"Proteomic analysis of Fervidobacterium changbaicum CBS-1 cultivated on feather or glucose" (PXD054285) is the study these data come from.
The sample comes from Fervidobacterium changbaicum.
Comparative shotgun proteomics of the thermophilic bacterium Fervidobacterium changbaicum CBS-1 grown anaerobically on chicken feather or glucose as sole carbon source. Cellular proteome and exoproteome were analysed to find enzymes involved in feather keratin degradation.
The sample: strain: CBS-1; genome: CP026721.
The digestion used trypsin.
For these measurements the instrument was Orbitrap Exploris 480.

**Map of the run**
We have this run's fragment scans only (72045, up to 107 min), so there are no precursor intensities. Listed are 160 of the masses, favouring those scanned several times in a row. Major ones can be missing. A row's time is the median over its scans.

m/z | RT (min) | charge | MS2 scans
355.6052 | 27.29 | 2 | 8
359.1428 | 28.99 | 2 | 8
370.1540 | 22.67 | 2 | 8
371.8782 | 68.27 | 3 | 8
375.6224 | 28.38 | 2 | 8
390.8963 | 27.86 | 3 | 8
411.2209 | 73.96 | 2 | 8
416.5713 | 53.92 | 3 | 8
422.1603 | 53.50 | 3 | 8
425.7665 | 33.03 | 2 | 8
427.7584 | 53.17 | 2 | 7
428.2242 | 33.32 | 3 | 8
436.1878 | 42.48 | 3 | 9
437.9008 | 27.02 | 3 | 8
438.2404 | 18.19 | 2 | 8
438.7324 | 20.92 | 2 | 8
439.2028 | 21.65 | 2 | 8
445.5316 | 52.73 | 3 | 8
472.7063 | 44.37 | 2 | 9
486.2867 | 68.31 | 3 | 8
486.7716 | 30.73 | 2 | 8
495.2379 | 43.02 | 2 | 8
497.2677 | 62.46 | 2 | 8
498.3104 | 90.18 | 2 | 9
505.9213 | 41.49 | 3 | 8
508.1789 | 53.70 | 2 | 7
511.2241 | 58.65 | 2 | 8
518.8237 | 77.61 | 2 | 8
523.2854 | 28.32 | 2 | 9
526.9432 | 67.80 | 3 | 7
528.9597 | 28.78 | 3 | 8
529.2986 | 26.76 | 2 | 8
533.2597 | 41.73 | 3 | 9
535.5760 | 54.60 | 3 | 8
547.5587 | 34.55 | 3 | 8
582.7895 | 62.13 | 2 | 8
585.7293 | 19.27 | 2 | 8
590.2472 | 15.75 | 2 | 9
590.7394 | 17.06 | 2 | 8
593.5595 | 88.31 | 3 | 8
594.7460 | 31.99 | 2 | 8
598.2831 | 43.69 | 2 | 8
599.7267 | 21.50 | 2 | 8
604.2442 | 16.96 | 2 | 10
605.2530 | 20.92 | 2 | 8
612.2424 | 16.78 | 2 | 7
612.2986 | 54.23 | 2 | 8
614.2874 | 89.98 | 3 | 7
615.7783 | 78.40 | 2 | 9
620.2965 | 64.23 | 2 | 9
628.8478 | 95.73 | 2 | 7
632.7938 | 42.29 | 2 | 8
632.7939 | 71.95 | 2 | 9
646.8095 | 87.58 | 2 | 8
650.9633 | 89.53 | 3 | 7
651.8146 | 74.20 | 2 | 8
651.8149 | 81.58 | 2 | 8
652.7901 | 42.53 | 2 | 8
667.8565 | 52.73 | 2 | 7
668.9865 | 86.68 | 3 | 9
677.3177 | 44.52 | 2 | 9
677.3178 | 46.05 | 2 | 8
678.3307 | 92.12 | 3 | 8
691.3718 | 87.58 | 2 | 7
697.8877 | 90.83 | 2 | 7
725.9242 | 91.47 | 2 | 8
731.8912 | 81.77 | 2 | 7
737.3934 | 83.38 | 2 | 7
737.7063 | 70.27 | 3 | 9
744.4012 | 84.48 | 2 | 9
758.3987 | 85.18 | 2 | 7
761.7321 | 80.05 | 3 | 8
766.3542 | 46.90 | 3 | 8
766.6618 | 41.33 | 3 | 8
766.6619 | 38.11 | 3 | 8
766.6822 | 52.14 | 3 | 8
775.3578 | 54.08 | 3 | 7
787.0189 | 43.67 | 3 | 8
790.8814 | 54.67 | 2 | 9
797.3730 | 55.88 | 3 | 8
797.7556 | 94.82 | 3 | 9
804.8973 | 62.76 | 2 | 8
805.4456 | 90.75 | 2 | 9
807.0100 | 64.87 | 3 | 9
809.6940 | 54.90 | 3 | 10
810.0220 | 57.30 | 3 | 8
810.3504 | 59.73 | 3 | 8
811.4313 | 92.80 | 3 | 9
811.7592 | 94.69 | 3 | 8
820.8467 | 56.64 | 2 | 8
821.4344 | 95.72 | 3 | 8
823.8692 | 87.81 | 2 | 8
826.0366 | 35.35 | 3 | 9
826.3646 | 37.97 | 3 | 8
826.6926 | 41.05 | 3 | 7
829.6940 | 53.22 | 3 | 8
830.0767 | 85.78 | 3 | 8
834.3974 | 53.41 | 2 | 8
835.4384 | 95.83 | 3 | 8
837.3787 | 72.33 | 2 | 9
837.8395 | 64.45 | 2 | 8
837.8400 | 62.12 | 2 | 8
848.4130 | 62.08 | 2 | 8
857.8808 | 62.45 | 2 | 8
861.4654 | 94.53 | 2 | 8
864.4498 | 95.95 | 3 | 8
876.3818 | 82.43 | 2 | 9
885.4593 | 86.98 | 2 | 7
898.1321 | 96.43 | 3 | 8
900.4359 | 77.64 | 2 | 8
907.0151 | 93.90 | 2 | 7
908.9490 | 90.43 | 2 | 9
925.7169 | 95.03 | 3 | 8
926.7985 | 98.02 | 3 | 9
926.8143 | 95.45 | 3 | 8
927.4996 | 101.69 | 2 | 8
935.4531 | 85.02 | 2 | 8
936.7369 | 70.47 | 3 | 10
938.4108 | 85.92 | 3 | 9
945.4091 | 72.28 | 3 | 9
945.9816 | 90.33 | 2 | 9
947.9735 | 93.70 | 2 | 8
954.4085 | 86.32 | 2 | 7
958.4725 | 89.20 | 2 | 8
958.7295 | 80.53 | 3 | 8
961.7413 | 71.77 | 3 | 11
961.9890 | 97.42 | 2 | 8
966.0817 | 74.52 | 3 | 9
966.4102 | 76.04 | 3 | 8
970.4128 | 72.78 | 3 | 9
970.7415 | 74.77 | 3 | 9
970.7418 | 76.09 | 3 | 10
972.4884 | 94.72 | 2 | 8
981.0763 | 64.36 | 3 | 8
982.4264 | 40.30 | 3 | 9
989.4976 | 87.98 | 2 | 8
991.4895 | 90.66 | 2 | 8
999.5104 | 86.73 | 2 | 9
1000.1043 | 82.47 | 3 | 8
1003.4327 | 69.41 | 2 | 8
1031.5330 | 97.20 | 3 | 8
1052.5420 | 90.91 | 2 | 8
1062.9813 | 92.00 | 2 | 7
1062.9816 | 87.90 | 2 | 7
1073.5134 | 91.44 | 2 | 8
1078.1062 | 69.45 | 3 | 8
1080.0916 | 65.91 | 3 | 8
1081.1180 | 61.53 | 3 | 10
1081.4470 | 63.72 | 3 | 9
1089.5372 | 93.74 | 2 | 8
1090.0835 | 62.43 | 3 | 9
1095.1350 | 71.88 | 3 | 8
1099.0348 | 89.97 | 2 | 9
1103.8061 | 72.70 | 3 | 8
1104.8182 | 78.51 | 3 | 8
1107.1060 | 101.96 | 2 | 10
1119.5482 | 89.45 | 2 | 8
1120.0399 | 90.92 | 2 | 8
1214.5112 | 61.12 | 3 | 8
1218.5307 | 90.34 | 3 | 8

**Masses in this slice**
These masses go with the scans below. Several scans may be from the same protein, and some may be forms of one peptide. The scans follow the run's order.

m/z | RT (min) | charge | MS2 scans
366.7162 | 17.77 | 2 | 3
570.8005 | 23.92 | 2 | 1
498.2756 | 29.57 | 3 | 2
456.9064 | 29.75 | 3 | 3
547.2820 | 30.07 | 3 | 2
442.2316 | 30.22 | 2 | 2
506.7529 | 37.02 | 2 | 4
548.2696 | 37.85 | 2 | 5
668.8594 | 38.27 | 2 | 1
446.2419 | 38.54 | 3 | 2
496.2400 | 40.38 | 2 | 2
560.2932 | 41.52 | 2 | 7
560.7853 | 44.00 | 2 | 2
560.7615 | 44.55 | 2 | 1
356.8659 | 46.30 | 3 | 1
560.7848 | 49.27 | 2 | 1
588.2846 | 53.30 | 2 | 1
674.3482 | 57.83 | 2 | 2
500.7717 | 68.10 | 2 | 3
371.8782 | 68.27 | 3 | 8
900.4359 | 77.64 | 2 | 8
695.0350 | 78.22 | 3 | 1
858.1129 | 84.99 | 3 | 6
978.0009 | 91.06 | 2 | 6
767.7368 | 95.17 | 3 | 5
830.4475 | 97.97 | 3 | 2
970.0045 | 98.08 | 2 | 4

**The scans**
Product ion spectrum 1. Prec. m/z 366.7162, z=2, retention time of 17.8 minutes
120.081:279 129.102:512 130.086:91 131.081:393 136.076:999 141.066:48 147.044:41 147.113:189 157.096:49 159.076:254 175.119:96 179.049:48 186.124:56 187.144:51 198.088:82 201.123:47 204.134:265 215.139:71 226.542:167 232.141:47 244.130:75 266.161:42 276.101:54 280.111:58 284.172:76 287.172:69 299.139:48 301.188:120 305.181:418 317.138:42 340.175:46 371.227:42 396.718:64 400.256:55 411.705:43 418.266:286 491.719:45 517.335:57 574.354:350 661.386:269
Matches:
1. ASGVLTGK 99%
From: Aldo/keto reductase (CBS1_02535, A0ABX5QQV1)
Annotation:
ion	m/z
y1	147.113
y2	204.134
y3	305.181
y4	418.266
y5	517.335
y6	574.354
y7	661.386
b2	159.076
y1-H2O	129.102
y1-NH3	130.086
y2-H2O	186.124
y3-H2O	287.172
y4-H2O	400.256
y4-NH3^2	201.123
b2-H2O	141.066
b3-H2O	198.088
a2	131.081
internal GV	157.096
internal LT-CO	187.144
internal LT	215.139
internal SGV	244.130
internal GVLT	371.227

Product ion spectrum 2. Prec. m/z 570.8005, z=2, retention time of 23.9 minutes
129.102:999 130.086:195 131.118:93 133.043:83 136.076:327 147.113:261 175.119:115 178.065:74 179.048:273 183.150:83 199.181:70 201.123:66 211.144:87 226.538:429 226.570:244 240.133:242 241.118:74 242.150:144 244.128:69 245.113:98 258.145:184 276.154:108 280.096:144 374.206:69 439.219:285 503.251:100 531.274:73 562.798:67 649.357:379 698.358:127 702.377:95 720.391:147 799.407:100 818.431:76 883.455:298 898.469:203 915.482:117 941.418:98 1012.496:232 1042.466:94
Matches:
1. KEYAPIYEK 50%
2. KEYAPLYEK 50%
From: Aldo/keto reductase (CBS1_02535, A0ABX5QQV1)
Annotation, assuming the first:
ion	m/z
y1	147.113
y2	276.154
y3	439.219
y5	649.357
y6	720.391
y7	883.455
y8	1012.496
b2	258.145
b6	702.377
y1-H2O	129.102
y1-NH3	130.086
b2-H2O	240.133
b2-NH3	241.118
internal PI-CO	183.150
internal PI	211.144
internal PIY	374.206
internal PIYE	503.251
imm Y	136.076

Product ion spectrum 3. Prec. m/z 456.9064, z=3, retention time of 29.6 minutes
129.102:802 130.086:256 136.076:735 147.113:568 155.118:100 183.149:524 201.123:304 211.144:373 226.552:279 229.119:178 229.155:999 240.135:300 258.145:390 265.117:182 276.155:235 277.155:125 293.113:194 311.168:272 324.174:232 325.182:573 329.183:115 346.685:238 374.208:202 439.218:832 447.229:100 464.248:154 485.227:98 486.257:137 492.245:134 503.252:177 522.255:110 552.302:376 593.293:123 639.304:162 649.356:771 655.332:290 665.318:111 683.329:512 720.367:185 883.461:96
Matches:
1. VEKEYAPIYEK 50%
2. VEKEYAPLYEK 50%
From: Aldo/keto reductase (CBS1_02535, A0ABX5QQV1)
Annotation, assuming the first:
ion	m/z
y1	147.113
y2	276.155
y3	439.218
y4	552.302
y5	649.356
y5^2	325.182
y7	883.461
b2	229.119
b4	486.257
y1-H2O	129.102
y1-NH3	130.086
y2-H2O	258.145
a2	201.123
internal PI-CO	183.149
internal PI	211.144
internal EY-CO	265.117
internal IY	277.155
internal EY	293.113
internal PIY	374.208
internal KEYA	492.245
internal PIYE	503.252
imm Y	136.076

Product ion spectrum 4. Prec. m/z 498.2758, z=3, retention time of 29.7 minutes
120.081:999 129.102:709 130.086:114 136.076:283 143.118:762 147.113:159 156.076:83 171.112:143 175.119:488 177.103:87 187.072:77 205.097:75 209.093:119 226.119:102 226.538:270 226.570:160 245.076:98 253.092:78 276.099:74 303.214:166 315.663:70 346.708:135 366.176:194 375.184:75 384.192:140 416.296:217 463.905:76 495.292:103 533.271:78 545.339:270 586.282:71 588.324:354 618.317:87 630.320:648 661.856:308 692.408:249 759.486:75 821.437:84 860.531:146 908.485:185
Matches:
1. GIFGEETTNKIKR 99%
From: Aldo/keto reductase (CBS1_02535, A0ABX5QQV1)
Annotation:
ion	m/z
y1	175.119
y2	303.214
y3	416.296
y6	759.486
y7	860.531
y8^2	495.292
y10^2	588.324
y11^2	661.856
b2	171.112
a2	143.118
internal FG-CO	177.103
internal GE	187.072
internal FG	205.097
imm F	120.081
Another precursor seems to contribute: NKEDVSEFEIKR, 3+, precursor 498.59. Ions: y4 545.339, b5 586.282, y5 692.408, y7 908.485

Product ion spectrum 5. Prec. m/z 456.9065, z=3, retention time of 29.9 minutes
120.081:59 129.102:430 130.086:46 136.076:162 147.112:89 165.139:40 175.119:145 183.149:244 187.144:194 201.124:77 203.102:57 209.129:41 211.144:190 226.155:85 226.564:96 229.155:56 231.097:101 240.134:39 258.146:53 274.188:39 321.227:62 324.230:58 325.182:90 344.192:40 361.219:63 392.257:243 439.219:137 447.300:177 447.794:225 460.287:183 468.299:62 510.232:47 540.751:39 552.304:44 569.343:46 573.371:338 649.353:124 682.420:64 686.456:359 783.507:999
Matches:
1. VEKEYAPIYEK 45%
2. VEKEYAPLYEK 45%
From: Aldo/keto reductase (CBS1_02535, A0ABX5QQV1)
Annotation, assuming the first:
ion	m/z
y1	147.112
y3	439.219
y4	552.304
y5	649.353
y5^2	325.182
y1-H2O	129.102
y1-NH3	130.086
y2-H2O	258.146
a2	201.124
imm Y	136.076
Another precursor seems to contribute: KPLLVSVR, 2+, precursor 456.31. Ions: y1 175.119, b2 226.155, y2 274.188, y3 361.219, y4 460.287, y5 573.371, y6 686.456, y7 783.507

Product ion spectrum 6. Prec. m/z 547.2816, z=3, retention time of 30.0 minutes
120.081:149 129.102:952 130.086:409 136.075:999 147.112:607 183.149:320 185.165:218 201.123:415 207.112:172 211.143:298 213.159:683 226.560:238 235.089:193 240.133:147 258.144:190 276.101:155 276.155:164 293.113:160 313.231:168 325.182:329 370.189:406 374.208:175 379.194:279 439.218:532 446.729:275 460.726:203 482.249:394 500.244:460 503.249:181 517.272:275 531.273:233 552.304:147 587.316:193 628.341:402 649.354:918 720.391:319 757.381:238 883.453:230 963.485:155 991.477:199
Matches:
1. DRVEKEYAPIYEK 99%
From: Aldo/keto reductase (CBS1_02535, A0ABX5QQV1)
Annotation:
ion	m/z
y1	147.112
y2	276.155
y3	439.218
y4	552.304
y5	649.354
y5^2	325.182
y6	720.391
y7	883.453
b4	500.244
b5	628.341
b6	757.381
b6^2	379.194
b7^2	460.726
b8	991.477
y1-H2O	129.102
y1-NH3	130.086
y2-H2O	258.144
b6-H2O^2	370.189
a8	963.485
internal PI-CO	183.149
internal PI	211.143
internal EY	293.113
internal PIY	374.208
internal PIYE	503.249
imm Y	136.075

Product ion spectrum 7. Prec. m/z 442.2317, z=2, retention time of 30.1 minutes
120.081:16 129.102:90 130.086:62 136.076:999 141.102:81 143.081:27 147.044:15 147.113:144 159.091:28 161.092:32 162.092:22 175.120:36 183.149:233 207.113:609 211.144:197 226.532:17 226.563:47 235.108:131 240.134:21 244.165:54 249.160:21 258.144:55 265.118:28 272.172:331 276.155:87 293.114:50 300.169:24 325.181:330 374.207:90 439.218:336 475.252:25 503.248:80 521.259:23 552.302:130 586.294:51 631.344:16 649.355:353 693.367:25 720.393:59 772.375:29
Matches:
1. YAPIYEK 50%
2. YAPLYEK 50%
From: Aldo/keto reductase (CBS1_02535, A0ABX5QQV1)
Annotation, assuming the first:
ion	m/z
y1	147.113
y2	276.155
y3	439.218
y4	552.302
y5	649.355
y5^2	325.181
y6	720.393
b2	235.108
y1-H2O	129.102
y1-NH3	130.086
y2-H2O	258.144
y5-H2O	631.344
a2	207.113
internal PI-CO	183.149
internal PI	211.144
internal YE-CO	265.118
internal YE	293.114
internal PIY	374.207
internal PIYE	503.248
imm Y	136.076

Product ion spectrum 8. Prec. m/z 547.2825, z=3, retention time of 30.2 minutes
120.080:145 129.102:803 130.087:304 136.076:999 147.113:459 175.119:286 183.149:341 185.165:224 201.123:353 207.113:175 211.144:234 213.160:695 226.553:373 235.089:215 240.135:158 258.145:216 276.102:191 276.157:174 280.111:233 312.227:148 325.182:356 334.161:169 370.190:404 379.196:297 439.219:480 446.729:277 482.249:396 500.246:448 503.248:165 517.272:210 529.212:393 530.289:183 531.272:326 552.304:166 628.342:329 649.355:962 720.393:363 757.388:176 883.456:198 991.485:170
The same precursor as scan 6 and at about the same time. Shared peaks include scan 6's y1, y2, y3, y4, y5, y5^2, y6 and y7.
Matches:
1. DRVEKEYAPIYEK 99%
From: Aldo/keto reductase (CBS1_02535, A0ABX5QQV1)
Annotation:
ion	m/z
y1	147.113
y2	276.157
y3	439.219
y4	552.304
y5	649.355
y5^2	325.182
y6	720.393
y7	883.456
b4	500.246
b5	628.342
b6	757.388
b6^2	379.196
b8	991.485
y1-H2O	129.102
y1-NH3	130.087
y2-H2O	258.145
b6-H2O^2	370.190
internal PI-CO	183.149
internal PI	211.144
internal PIYE	503.248
imm Y	136.076

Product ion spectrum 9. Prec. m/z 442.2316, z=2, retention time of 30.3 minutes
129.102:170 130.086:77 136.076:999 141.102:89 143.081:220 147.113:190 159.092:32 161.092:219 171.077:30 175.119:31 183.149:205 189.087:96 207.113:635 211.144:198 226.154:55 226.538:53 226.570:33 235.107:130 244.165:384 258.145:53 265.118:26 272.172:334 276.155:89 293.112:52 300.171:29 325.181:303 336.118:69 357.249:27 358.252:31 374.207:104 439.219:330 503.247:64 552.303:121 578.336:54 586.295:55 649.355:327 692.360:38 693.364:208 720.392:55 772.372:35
Matches:
1. YAPIYEK 50%
2. YAPLYEK 50%
From: Aldo/keto reductase (CBS1_02535, A0ABX5QQV1)
Annotation, assuming the first:
ion	m/z
y1	147.113
y2	276.155
y3	439.219
y4	552.303
y5	649.355
y5^2	325.181
y6	720.392
b2	235.107
y1-H2O	129.102
y1-NH3	130.086
y2-H2O	258.145
a2	207.113
internal PI-CO	183.149
internal PI	211.144
internal YE-CO	265.118
internal YE	293.112
internal PIY	374.207
internal PIYE	503.247
imm Y	136.076

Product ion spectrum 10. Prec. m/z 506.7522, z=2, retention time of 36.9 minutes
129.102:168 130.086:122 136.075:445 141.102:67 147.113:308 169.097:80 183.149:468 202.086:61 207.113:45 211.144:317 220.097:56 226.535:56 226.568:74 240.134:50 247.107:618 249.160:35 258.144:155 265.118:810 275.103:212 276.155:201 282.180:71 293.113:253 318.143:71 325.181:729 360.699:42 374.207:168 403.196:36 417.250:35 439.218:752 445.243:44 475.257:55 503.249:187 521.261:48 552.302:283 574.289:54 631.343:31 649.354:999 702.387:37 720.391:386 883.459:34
Matches:
1. EYAPIYEK 50%
2. EYAPLYEK 50%
From: Aldo/keto reductase (CBS1_02535, A0ABX5QQV1)
Annotation, assuming the first:
ion	m/z
y1	147.113
y2	276.155
y3	439.218
y4	552.302
y5	649.354
y5^2	325.181
y6	720.391
y6^2	360.699
y7	883.459
b2	293.113
b5	574.289
y1-H2O	129.102
y1-NH3	130.086
y2-H2O	258.144
y5-H2O	631.343
y6-H2O	702.387
b2-H2O	275.103
a2	265.118
internal AP-CO	141.102
internal AP	169.097
internal PI-CO	183.149
internal PI	211.144
internal API	282.180
internal PIY	374.207
internal YAPI	445.243
internal PIYE	503.249
imm Y	136.075

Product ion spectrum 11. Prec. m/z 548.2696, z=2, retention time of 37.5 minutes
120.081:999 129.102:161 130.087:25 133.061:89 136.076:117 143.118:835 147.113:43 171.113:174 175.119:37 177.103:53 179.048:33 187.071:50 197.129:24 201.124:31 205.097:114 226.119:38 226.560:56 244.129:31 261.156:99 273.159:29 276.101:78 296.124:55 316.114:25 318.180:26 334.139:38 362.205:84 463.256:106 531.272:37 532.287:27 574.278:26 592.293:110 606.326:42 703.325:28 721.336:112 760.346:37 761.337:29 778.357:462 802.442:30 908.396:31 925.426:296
Matches:
1. GIFGEETTNK 99%
From: Aldo/keto reductase (CBS1_02535, A0ABX5QQV1)
Annotation:
ion	m/z
y1	147.113
y2	261.156
y3	362.205
y5	592.293
y6	721.336
y7	778.357
y8	925.426
b2	171.113
b3	318.180
y1-H2O	129.102
y1-NH3	130.087
y2-NH3	244.129
y5-H2O	574.278
y6-H2O	703.325
y7-H2O	760.346
y7-NH3	761.337
y8-NH3	908.396
a2	143.118
internal FG-CO	177.103
internal GE	187.071
internal FG	205.097
internal GEE	316.114
internal FGE	334.139
imm F	120.081

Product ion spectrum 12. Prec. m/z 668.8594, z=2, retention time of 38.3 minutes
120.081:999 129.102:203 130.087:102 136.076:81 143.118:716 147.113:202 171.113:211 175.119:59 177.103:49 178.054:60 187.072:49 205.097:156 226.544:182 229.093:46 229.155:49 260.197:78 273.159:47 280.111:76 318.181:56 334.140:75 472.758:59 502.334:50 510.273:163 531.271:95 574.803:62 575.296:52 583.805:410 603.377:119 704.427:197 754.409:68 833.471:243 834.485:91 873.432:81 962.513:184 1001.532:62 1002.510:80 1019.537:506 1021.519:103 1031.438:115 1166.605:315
Against scan 4, the neutral mass is about 156.10 Da lighter. The peaks in common include that scan's b2. Moved by the same mass, divided by the ion's charge: that scan's y2 to 147.113 (y1 here), y3 to 260.197 (y2 here), y6 to 603.377 (y5 here), y7 to 704.427 (y6 here), y10^2 to 510.273 (y9^2 here).
Matches:
1. GIFGEETTNKIK 99%
From: Aldo/keto reductase (CBS1_02535, A0ABX5QQV1)
Annotation:
ion	m/z
y1	147.113
y2	260.197
y4	502.334
y5	603.377
y6	704.427
y7	833.471
y8	962.513
y9	1019.537
y9^2	510.273
y10	1166.605
y10^2	583.805
b2	171.113
b3	318.181
y1-H2O	129.102
y1-NH3	130.087
y8-H2O^2	472.758
y9-H2O	1001.532
y9-NH3	1002.510
y10-H2O^2	574.803
y10-NH3^2	575.296
a2	143.118
internal FG-CO	177.103
internal GE	187.072
internal FG	205.097
internal FGE	334.140
imm F	120.081

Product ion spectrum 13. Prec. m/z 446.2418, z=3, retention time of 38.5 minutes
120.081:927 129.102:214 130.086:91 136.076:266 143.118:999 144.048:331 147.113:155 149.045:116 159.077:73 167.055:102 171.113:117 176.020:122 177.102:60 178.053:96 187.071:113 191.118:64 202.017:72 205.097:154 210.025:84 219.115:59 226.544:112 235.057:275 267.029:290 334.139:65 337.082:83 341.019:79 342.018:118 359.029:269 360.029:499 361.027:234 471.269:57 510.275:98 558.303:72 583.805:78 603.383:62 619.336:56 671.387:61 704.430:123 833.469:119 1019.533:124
Same neutral mass as scan 12, at another charge and at about the same time. The peaks in common include that scan's b2, y1, y5, y6, y7, y9, y9^2 and y10^2.
Matches:
1. GIFGEETTNKIK 99%
From: Aldo/keto reductase (CBS1_02535, A0ABX5QQV1)
Annotation:
ion	m/z
y1	147.113
y5	603.383
y6	704.430
y7	833.469
y9	1019.533
y9^2	510.275
y10^2	583.805
b2	171.113
y1-H2O	129.102
y1-NH3	130.086
a2	143.118
internal GE-CO	159.077
internal FG-CO	177.102
internal GE	187.071
internal FG	205.097
internal FGE	334.139
imm F	120.081

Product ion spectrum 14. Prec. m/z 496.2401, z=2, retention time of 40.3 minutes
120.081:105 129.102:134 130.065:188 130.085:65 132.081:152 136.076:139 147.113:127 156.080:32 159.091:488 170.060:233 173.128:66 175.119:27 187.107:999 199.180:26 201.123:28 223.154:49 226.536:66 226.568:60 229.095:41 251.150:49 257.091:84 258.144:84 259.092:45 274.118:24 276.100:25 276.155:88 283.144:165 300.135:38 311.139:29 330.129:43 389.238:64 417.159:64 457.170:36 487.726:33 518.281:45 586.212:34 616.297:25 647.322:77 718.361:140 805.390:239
Matches:
1. WSAEEIEK 99%
From: Aldo/keto reductase (CBS1_02535, A0ABX5QQV1)
Annotation:
ion	m/z
y1	147.113
y2	276.155
y3	389.238
y4	518.281
y5	647.322
y6	718.361
y7	805.390
b2	274.118
y1-H2O	129.102
y1-NH3	130.085
y2-H2O	258.144
p-NH3^2	487.726
internal AEE	330.129
internal SAEE	417.159
imm W	159.091

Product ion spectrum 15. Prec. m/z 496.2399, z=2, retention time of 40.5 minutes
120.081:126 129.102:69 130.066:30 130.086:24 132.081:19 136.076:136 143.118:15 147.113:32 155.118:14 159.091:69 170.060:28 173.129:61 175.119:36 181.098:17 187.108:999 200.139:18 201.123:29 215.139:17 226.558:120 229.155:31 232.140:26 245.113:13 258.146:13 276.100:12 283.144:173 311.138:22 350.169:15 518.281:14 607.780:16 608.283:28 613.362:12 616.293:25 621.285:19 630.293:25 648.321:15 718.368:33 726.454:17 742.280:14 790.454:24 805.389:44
The same precursor as scan 14 and at about the same time. Recurring here: that scan's y1, y4, y6 and y7.
Matches:
1. WSAEEIEK 85%
2. something else 15%
From: Aldo/keto reductase (CBS1_02535, A0ABX5QQV1)
Annotation:
ion	m/z
y1	147.113
y4	518.281
y6	718.368
y7	805.389
y1-H2O	129.102
y1-NH3	130.086
y2-H2O	258.146
y5-NH3	630.293
imm W	159.091

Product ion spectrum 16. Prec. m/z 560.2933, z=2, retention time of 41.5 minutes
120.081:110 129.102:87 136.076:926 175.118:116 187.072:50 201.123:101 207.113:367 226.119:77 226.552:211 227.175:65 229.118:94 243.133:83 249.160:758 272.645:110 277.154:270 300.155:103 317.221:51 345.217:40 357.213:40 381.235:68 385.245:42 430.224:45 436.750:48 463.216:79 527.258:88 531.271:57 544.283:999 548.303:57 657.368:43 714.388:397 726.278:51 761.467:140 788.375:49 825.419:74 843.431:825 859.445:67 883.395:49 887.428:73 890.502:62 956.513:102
Matches:
1. YLEGIPQGSR 99%
From: Aldo/keto reductase (CBS1_02535, A0ABX5QQV1)
Annotation:
ion	m/z
y1	175.118
y5	544.283
y5^2	272.645
y6	657.368
y7	714.388
y8	843.431
y9	956.513
b2	277.154
b4	463.216
y5-NH3	527.258
y8-H2O	825.419
a2	249.160
internal EG	187.072
internal PQ	226.119
internal LE	243.133
internal LEG	300.155
imm Y	136.076

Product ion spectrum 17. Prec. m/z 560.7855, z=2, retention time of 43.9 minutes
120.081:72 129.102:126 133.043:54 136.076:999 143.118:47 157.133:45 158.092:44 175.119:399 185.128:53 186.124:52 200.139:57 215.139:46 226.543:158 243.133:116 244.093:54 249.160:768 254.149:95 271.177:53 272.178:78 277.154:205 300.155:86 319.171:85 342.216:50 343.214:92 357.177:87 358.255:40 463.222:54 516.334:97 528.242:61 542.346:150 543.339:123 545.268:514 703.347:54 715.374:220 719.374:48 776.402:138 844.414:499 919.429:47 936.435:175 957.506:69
Against scan 16, the neutral mass is about 0.98 Da heavier. The peaks in common include scan 16's b2, b4 and y1. Shifted by that mass: that scan's y5 to 545.268, y7 to 715.374, y8 to 844.414, y9 to 957.506.
Matches:
1. YLEGIPQ[+0.9840]GSR 95%
From: Aldo/keto reductase (CBS1_02535, A0ABX5QQV1)
Annotation:
ion	m/z
y1	175.119
y3	319.171
y5	545.268
y7	715.374
y8	844.414
y9	957.506
b2	277.154
b4	463.222
y1-NH3	158.092
y5-NH3	528.242
a2	249.160
internal LE-CO	215.139
internal LE	243.133
internal LEG	300.155
imm Y	136.076

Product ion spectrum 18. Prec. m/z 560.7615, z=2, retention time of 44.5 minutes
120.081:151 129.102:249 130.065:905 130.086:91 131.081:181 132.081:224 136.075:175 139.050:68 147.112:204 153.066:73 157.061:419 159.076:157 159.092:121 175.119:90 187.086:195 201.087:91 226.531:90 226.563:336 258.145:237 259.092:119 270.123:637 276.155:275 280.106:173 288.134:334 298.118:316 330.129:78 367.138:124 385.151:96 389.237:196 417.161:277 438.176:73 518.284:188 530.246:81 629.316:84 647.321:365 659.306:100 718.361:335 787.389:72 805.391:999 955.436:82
Compared with scan 14, the neutral mass is about 129.04 Da heavier. Recurring here: that scan's y1, y2, y3, y4, y5, y6 and y7.
Matches:
1. EWSAEEIEK 99%
From: Aldo/keto reductase (CBS1_02535, A0ABX5QQV1)
Annotation:
ion	m/z
y1	147.112
y2	276.155
y3	389.237
y4	518.284
y5	647.321
y6	718.361
y7	805.391
y1-H2O	129.102
y1-NH3	130.086
y2-H2O	258.145
y5-H2O	629.316
y7-H2O	787.389
b2-H2O	298.118
b3-H2O	385.151
a2	288.134
internal SA-CO	131.081
internal SA	159.076
internal AE	201.087
internal EE	259.092
internal AEE	330.129
internal SAEE	417.161
imm W	159.092

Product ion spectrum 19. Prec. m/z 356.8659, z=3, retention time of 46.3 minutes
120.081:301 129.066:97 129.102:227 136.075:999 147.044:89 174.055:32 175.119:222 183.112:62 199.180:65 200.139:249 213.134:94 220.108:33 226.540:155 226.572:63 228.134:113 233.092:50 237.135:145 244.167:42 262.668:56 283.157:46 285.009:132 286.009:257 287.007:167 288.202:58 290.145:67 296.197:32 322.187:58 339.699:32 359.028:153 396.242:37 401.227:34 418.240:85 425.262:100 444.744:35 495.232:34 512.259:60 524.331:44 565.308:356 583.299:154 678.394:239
Matches:
1. YNLIFKDR 99%
From: Aldo/keto reductase (CBS1_02535, A0ABX5QQV1)
Annotation:
ion	m/z
y1	175.119
y2	290.145
y3	418.240
y4	565.308
y4^2	283.157
y5	678.394
y5^2	339.699
y6^2	396.242
internal NL-CO	200.139
internal NL	228.134
imm F	120.081
imm Y	136.075

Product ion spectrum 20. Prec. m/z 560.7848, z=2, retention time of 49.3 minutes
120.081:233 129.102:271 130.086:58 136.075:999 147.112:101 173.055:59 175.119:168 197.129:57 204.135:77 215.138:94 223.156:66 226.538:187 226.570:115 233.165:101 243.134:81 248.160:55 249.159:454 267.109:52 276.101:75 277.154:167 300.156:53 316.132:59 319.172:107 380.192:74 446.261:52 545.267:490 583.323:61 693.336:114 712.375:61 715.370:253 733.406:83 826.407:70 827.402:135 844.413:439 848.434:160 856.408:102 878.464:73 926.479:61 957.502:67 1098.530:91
Same precursor as scan 17, but 5 min later. The peaks in common include that scan's b2, y1, y3, y5, y7, y8 and y9.
Matches:
1. YLEGIPQ[+0.9840]GSR 98%
From: Aldo/keto reductase (CBS1_02535, A0ABX5QQV1)
Annotation:
ion	m/z
y1	175.119
y3	319.172
y5	545.267
y7	715.370
y8	844.413
y9	957.502
b2	277.154
y8-H2O	826.407
a2	249.159
internal LE-CO	215.138
internal LE	243.134
internal LEG	300.156
imm Y	136.075

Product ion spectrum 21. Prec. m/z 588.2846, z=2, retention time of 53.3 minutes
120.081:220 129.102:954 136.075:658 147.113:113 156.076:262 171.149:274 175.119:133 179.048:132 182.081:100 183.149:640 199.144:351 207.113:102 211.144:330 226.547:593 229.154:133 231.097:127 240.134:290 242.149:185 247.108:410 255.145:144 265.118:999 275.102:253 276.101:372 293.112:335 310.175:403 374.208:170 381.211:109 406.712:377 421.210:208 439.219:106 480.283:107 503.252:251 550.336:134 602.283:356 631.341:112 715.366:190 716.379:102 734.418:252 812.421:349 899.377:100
Matches:
1. EYAPLYEKY 50%
2. EYAPIYEKY 50%
From: Aldo/keto reductase (CBS1_02535, A0ABX5QQV1)
Annotation, assuming the first:
ion	m/z
y1	182.081
y2	310.175
y3	439.219
y4	602.283
y5	715.366
y6	812.421
y6^2	406.712
b2	293.112
y3-H2O	421.210
b2-H2O	275.102
a2	265.118
internal PLY	374.208
internal PLYE	503.252
internal PLYEK	631.341
imm Y	136.075

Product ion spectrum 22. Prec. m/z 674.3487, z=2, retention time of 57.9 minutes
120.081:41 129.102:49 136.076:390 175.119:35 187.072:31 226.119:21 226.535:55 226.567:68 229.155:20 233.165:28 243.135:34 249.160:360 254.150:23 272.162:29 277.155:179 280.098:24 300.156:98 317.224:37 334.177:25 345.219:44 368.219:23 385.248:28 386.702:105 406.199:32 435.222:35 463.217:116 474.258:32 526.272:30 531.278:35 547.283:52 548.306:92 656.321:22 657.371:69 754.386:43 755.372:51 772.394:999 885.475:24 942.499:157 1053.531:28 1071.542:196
Compared with scan 16, the neutral mass is about 228.11 Da heavier. The peaks in common include scan 16's b2 and b4. Shifted by that mass, divided by the ion's charge: that scan's y5 to 772.394 (y7 here), y5^2 to 386.702 (y7^2 here), y6 to 885.475 (y8 here), y7 to 942.499 (y9 here), y8 to 1071.542 (y10 here).
Matches:
1. YLEGIPQGSRLD 90%
From: Aldo/keto reductase (CBS1_02535, A0ABX5QQV1)
Annotation:
ion	m/z
y5	547.283
y7	772.394
y7^2	386.702
y8	885.475
y9	942.499
y10	1071.542
b2	277.155
b3	406.199
b4	463.217
y7-H2O	754.386
y7-NH3	755.372
y10-H2O	1053.531
a2	249.160
a4	435.222
internal EG	187.072
internal PQ	226.119
internal LE	243.135
internal LEG	300.156
internal PQGSR	526.272
imm Y	136.076

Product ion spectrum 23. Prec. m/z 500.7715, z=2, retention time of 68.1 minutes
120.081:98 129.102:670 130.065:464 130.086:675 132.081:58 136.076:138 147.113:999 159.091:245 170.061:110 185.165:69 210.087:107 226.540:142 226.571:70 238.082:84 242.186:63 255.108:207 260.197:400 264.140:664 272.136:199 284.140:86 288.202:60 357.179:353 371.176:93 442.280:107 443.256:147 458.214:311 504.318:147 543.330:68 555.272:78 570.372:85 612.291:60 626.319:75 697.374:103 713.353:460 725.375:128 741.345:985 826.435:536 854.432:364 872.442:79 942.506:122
Matches:
1. DRWPWLK 99%
From: Aldo/keto reductase (CBS1_02535, A0ABX5QQV1)
Annotation:
ion	m/z
y1	147.113
y2	260.197
y4	543.330
y6^2	443.256
b2	272.136
b3	458.214
b4	555.272
b5	741.345
b5^2	371.176
b6	854.432
y1-H2O	129.102
y1-NH3	130.086
y2-H2O	242.186
b2-NH3	255.108
a5	713.353
a6	826.435
internal WP	284.140
internal RWPW	626.319
imm W	159.091

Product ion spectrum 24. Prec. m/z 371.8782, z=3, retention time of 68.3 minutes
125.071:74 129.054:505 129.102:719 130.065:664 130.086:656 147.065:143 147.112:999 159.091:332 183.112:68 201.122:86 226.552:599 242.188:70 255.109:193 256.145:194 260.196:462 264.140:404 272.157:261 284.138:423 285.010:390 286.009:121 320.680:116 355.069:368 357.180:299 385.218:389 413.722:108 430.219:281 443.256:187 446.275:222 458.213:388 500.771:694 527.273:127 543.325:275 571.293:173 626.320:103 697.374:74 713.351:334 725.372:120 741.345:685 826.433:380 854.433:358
Compared with scan 23, the neutral mass is about 113.08 Da heavier. The peaks in common include that scan's y1, y2, y4 and y6^2. Moved by the same mass: that scan's b2 to 385.218 (b3 here), b3 to 571.293 (b4 here), b5 to 854.433 (b6 here).
Matches:
1. LDRWPWLK 99%
From: Aldo/keto reductase (CBS1_02535, A0ABX5QQV1)
Annotation:
ion	m/z
y1	147.112
y2	260.196
y3	446.275
y4	543.325
y6^2	443.256
y7^2	500.771
b3	385.218
b4	571.293
b6	854.433
y1-H2O	129.102
y1-NH3	130.086
a2	201.122
a6	826.433
internal DRW	458.213
internal RWPW	626.320
imm W	159.091

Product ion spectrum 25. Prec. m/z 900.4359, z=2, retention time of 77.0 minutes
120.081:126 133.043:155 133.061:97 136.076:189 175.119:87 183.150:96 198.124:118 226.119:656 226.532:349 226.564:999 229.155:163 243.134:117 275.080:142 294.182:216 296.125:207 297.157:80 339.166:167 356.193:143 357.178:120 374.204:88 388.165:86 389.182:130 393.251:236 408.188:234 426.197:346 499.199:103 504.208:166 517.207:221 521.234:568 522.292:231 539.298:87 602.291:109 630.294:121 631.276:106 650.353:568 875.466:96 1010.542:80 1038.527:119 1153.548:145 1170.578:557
Matches:
1. ELNC[+57.0215]IPPVVEQPQYN 99%
From: Aldo/keto reductase (CBS1_02535, A0ABX5QQV1)
Annotation:
ion	m/z
y1	133.061
y2	296.125
y4	521.234
y10	1170.578
b2	243.134
b3	357.178
b4	517.207
b5	630.294
y4-NH3	504.208
y10-NH3	1153.548
b3-H2O	339.166
b4-H2O	499.199
internal PPV	294.182
internal LNC[+57.0215]	388.165
internal PQY	389.182
internal PPVV	393.251
internal PPVVE	522.292
internal PPVVEQ	650.353
imm C(cam)	133.043
imm Y	136.076

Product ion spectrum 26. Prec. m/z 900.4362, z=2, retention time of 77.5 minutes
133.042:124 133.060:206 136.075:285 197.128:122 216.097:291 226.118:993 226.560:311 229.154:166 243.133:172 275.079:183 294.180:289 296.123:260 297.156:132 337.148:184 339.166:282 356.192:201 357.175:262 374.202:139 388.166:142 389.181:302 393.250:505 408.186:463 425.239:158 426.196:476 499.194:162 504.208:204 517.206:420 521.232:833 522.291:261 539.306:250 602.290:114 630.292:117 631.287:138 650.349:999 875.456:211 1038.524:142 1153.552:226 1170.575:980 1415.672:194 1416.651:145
Same precursor as scan 25. Recurring here: scan 25's b2, b3, b4, b5, y1, y2, y4 and y10.
Matches:
1. ELNC[+57.0215]IPPVVEQPQYN 99%
From: Aldo/keto reductase (CBS1_02535, A0ABX5QQV1)
Annotation:
ion	m/z
y1	133.060
y2	296.123
y4	521.232
y10	1170.575
b2	243.133
b3	357.175
b4	517.206
b5	630.292
y4-NH3	504.208
y10-NH3	1153.552
b3-H2O	339.166
b4-H2O	499.194
a5	602.290
internal PPV	294.180
internal LNC[+57.0215]	388.166
internal PQY	389.181
internal PPVV	393.250
internal PVVE	425.239
internal PPVVE	522.291
internal PPVVEQ	650.349
imm C(cam)	133.042
imm Y	136.075

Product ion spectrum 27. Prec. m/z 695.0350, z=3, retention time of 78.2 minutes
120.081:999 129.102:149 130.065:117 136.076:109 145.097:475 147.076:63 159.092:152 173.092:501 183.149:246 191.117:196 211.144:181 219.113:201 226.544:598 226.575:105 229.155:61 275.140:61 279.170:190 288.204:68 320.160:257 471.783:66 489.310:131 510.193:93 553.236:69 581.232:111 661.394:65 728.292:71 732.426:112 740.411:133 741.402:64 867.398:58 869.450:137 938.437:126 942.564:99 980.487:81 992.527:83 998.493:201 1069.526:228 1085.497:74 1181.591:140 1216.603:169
Matches:
1. KYGM[+15.9949]GLTTWSPLASGVLTGK 60%
2. something else 40%
From: Aldo/keto reductase (CBS1_02535, A0ABX5QQV1), if the peptide is right
Annotation:
ion	m/z
y7	661.394
y8	732.426
y10	942.564
y10^2	471.783
b5	553.236
y1-H2O	129.102
y6-NH3^2	279.170
b2-NH3	275.140
imm Y	136.076
imm W	159.092

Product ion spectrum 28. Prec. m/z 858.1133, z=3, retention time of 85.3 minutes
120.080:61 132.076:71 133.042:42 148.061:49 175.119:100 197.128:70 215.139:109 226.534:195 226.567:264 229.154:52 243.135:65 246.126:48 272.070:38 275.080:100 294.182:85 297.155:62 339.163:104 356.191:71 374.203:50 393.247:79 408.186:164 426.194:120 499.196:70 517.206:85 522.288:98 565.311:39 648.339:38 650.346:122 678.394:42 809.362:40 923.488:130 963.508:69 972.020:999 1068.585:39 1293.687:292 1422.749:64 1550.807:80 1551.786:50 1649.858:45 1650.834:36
Relative to scan 26, this peptide measures about 772.46 Da heavier. The peaks in common include that scan's b2 and b4. Shifted by that mass: scan 26's y2 to 1068.585 (y8 here), y4 to 1293.687 (y10 here).
Matches:
1. ELNC[+57.0215]IPPVVEQPQYNLIFKDR 99%
From: Aldo/keto reductase (CBS1_02535, A0ABX5QQV1)
Annotation:
ion	m/z
y1	175.119
y4	565.311
y5	678.394
y8	1068.585
y10	1293.687
y12	1550.807
y13	1649.858
y15^2	923.488
y16^2	972.020
b2	243.135
b4	517.206
y16-NH3^2	963.508
b3-H2O	339.163
b4-H2O	499.196
a2	215.139
internal PV	197.128
internal NC[+57.0215]	275.080
internal PPV	294.182
internal PPVV	393.247
imm F	120.080
imm C(cam)	133.042

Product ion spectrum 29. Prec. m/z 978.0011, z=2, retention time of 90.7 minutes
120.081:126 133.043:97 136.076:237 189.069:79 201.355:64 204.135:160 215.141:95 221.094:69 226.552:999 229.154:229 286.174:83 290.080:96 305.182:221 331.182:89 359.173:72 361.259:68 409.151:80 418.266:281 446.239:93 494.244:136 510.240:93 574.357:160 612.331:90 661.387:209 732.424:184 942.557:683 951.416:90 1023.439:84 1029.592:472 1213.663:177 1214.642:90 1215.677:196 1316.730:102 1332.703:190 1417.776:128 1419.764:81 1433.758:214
Relative to scan 1, the neutral mass is about 1222.57 Da heavier. Recurring here: that scan's y2, y3, y4, y6 and y7.
Matches:
1. YGM[+15.9949]GLTTWSPLASGVLTGK 99%
From: Aldo/keto reductase (CBS1_02535, A0ABX5QQV1)
Annotation:
ion	m/z
y2	204.135
y3	305.182
y4	418.266
y6	574.357
y7	661.387
y8	732.424
y10	942.557
y11	1029.592
y12	1215.677
y13	1316.730
y14	1417.776
b2	221.094
internal LT	215.141
imm Y	136.076

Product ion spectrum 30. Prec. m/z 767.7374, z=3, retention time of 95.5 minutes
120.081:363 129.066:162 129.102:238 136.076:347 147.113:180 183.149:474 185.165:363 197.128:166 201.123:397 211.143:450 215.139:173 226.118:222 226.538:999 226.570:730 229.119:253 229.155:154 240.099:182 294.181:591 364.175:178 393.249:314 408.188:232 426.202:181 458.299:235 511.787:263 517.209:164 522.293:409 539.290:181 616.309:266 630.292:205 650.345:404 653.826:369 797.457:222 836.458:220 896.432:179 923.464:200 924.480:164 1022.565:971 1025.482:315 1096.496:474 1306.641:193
Compared with scan 28, the neutral mass is about 271.13 Da lighter. The peaks in common include that scan's b4. Shifted by that mass, divided by the ion's charge: scan 28's y4 to 294.181 (y2 here), y8 to 797.457 (y6 here), y10 to 1022.565 (y8 here), y16^2 to 836.458 (y14^2 here).
Matches:
1. ELNC[+57.0215]IPPVVEQPQYNLIFK 90%
From: Aldo/keto reductase (CBS1_02535, A0ABX5QQV1)
Annotation:
ion	m/z
y1	147.113
y2	294.181
y6	797.457
y8	1022.565
y8^2	511.787
y14^2	836.458
b4	517.209
b5	630.292
b8	923.464
y1-H2O	129.102
a2	215.139
internal PPVV	393.249
internal PPVVE	522.293
internal PQYNL	616.309
internal PPVVEQ	650.345
imm F	120.081
imm Y	136.076

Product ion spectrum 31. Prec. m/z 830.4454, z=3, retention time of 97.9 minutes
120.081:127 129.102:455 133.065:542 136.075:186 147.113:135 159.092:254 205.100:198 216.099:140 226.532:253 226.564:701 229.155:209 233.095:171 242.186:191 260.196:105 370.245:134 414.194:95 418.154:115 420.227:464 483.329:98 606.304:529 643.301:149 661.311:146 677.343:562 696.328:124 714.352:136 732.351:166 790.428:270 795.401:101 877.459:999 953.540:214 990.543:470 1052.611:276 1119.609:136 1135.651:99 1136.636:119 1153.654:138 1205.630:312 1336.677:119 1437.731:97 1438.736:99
Matches:
1. LKQIADNLGVTMSQLSIAWC[+57.0215]LK 99%
From: Aldo/keto reductase (CBS1_02535, A0ABX5QQV1)
Annotation:
ion	m/z
y1	147.113
y2	260.196
y3	420.227
y4	606.304
y5	677.343
y6	790.428
y7	877.459
y8	990.543
y10	1205.630
y11	1336.677
y12	1437.731
b2	242.186
b3	370.245
b4	483.329
b9	953.540
b10	1052.611
b11	1153.654
y1-H2O	129.102
b11-H2O	1135.651
b11-NH3	1136.636
internal TM-CO	205.100
internal SQ	216.099
internal TM	233.095
internal AWC[+57.0215]	418.154
imm W	159.092
y12 M+1	1438.736

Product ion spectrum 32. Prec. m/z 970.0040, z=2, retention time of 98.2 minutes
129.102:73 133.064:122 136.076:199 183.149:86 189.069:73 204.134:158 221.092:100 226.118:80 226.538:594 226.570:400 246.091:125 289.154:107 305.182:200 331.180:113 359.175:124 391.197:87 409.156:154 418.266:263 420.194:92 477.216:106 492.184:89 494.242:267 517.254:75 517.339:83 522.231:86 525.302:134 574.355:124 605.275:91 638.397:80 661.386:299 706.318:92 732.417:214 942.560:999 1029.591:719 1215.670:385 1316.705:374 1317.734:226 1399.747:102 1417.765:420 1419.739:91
Relative to scan 29, this peptide measures about 15.99 Da lighter. The peaks in common include scan 29's y6, y7, y8, y10, y11, y12, y13 and y14.
Matches:
1. YGMGLTTWSPLASGVLTGK 99%
From: Aldo/keto reductase (CBS1_02535, A0ABX5QQV1)
Annotation:
ion	m/z
y2	204.134
y3	305.182
y4	418.266
y5	517.339
y6	574.355
y7	661.386
y8	732.417
y10	942.560
y11	1029.591
y12	1215.670
y13	1316.705
y14	1417.765
b2	221.092
b4	409.156
b5	522.231
y1-H2O	129.102
y14-H2O	1399.747
b6-H2O	605.275
b7-H2O	706.318
a5	494.242
internal GM	189.069
internal GMG	246.091
internal GMGL	359.175
internal PLASGV	525.302
imm Y	136.076

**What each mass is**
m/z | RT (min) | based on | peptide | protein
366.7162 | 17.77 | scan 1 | ASGVLTGK | Aldo/keto reductase (A0ABX5QQV1)
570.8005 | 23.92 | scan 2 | KEYAPIYEK (I or L uncertain) | Aldo/keto reductase (A0ABX5QQV1)
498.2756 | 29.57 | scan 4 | GIFGEETTNKIKR | Aldo/keto reductase (A0ABX5QQV1)
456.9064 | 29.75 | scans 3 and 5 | VEKEYAPIYEK (I or L uncertain) | Aldo/keto reductase (A0ABX5QQV1)
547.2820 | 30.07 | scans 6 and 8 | DRVEKEYAPIYEK | Aldo/keto reductase (A0ABX5QQV1)
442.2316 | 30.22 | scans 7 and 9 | YAPIYEK (I or L uncertain) | Aldo/keto reductase (A0ABX5QQV1)
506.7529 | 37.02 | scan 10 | EYAPIYEK (I or L uncertain) | Aldo/keto reductase (A0ABX5QQV1)
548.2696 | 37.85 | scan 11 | GIFGEETTNK | Aldo/keto reductase (A0ABX5QQV1)
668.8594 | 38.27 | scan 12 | GIFGEETTNKIK | Aldo/keto reductase (A0ABX5QQV1)
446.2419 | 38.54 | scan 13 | GIFGEETTNKIK | Aldo/keto reductase (A0ABX5QQV1)
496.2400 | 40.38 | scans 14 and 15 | WSAEEIEK | Aldo/keto reductase (A0ABX5QQV1)
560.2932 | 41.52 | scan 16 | YLEGIPQGSR | Aldo/keto reductase (A0ABX5QQV1)
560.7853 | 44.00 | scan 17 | YLEGIPQ[+0.9840]GSR | Aldo/keto reductase (A0ABX5QQV1)
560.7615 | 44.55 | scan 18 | EWSAEEIEK | Aldo/keto reductase (A0ABX5QQV1)
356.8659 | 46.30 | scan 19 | YNLIFKDR | Aldo/keto reductase (A0ABX5QQV1)
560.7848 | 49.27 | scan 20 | YLEGIPQ[+0.9840]GSR | Aldo/keto reductase (A0ABX5QQV1)
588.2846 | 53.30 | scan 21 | EYAPLYEKY (I or L uncertain) | Aldo/keto reductase (A0ABX5QQV1)
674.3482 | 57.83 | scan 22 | YLEGIPQGSRLD | Aldo/keto reductase (A0ABX5QQV1)
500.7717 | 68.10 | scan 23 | DRWPWLK | Aldo/keto reductase (A0ABX5QQV1)
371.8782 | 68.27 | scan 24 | LDRWPWLK | Aldo/keto reductase (A0ABX5QQV1)
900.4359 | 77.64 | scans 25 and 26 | ELNC[+57.0215]IPPVVEQPQYN | Aldo/keto reductase (A0ABX5QQV1)
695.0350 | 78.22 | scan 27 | KYGM[+15.9949]GLTTWSPLASGVLTGK (uncertain) | Aldo/keto reductase (A0ABX5QQV1), if the peptide is right
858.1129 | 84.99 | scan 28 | ELNC[+57.0215]IPPVVEQPQYNLIFKDR | Aldo/keto reductase (A0ABX5QQV1)
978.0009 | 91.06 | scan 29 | YGM[+15.9949]GLTTWSPLASGVLTGK | Aldo/keto reductase (A0ABX5QQV1)
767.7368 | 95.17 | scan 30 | ELNC[+57.0215]IPPVVEQPQYNLIFK | Aldo/keto reductase (A0ABX5QQV1)
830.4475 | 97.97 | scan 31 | LKQIADNLGVTMSQLSIAWC[+57.0215]LK | Aldo/keto reductase (A0ABX5QQV1)
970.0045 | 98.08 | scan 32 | YGMGLTTWSPLASGVLTGK | Aldo/keto reductase (A0ABX5QQV1)

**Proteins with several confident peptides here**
- Scans 1, 2, 3, 4, 5, 6, 7, 8, 9, 10, 11, 12, 13, 14, 15, 16, 17, 18, 19, 20, 21, 22, 23, 24, 25, 26, 28, 29, 30, 31 and 32: 22 peptides of Aldo/keto reductase (CBS1_02535, A0ABX5QQV1). These scans cover residues 151-159, 166-234 and 241-275 of its 317 residues. Scan 27 may belong here too.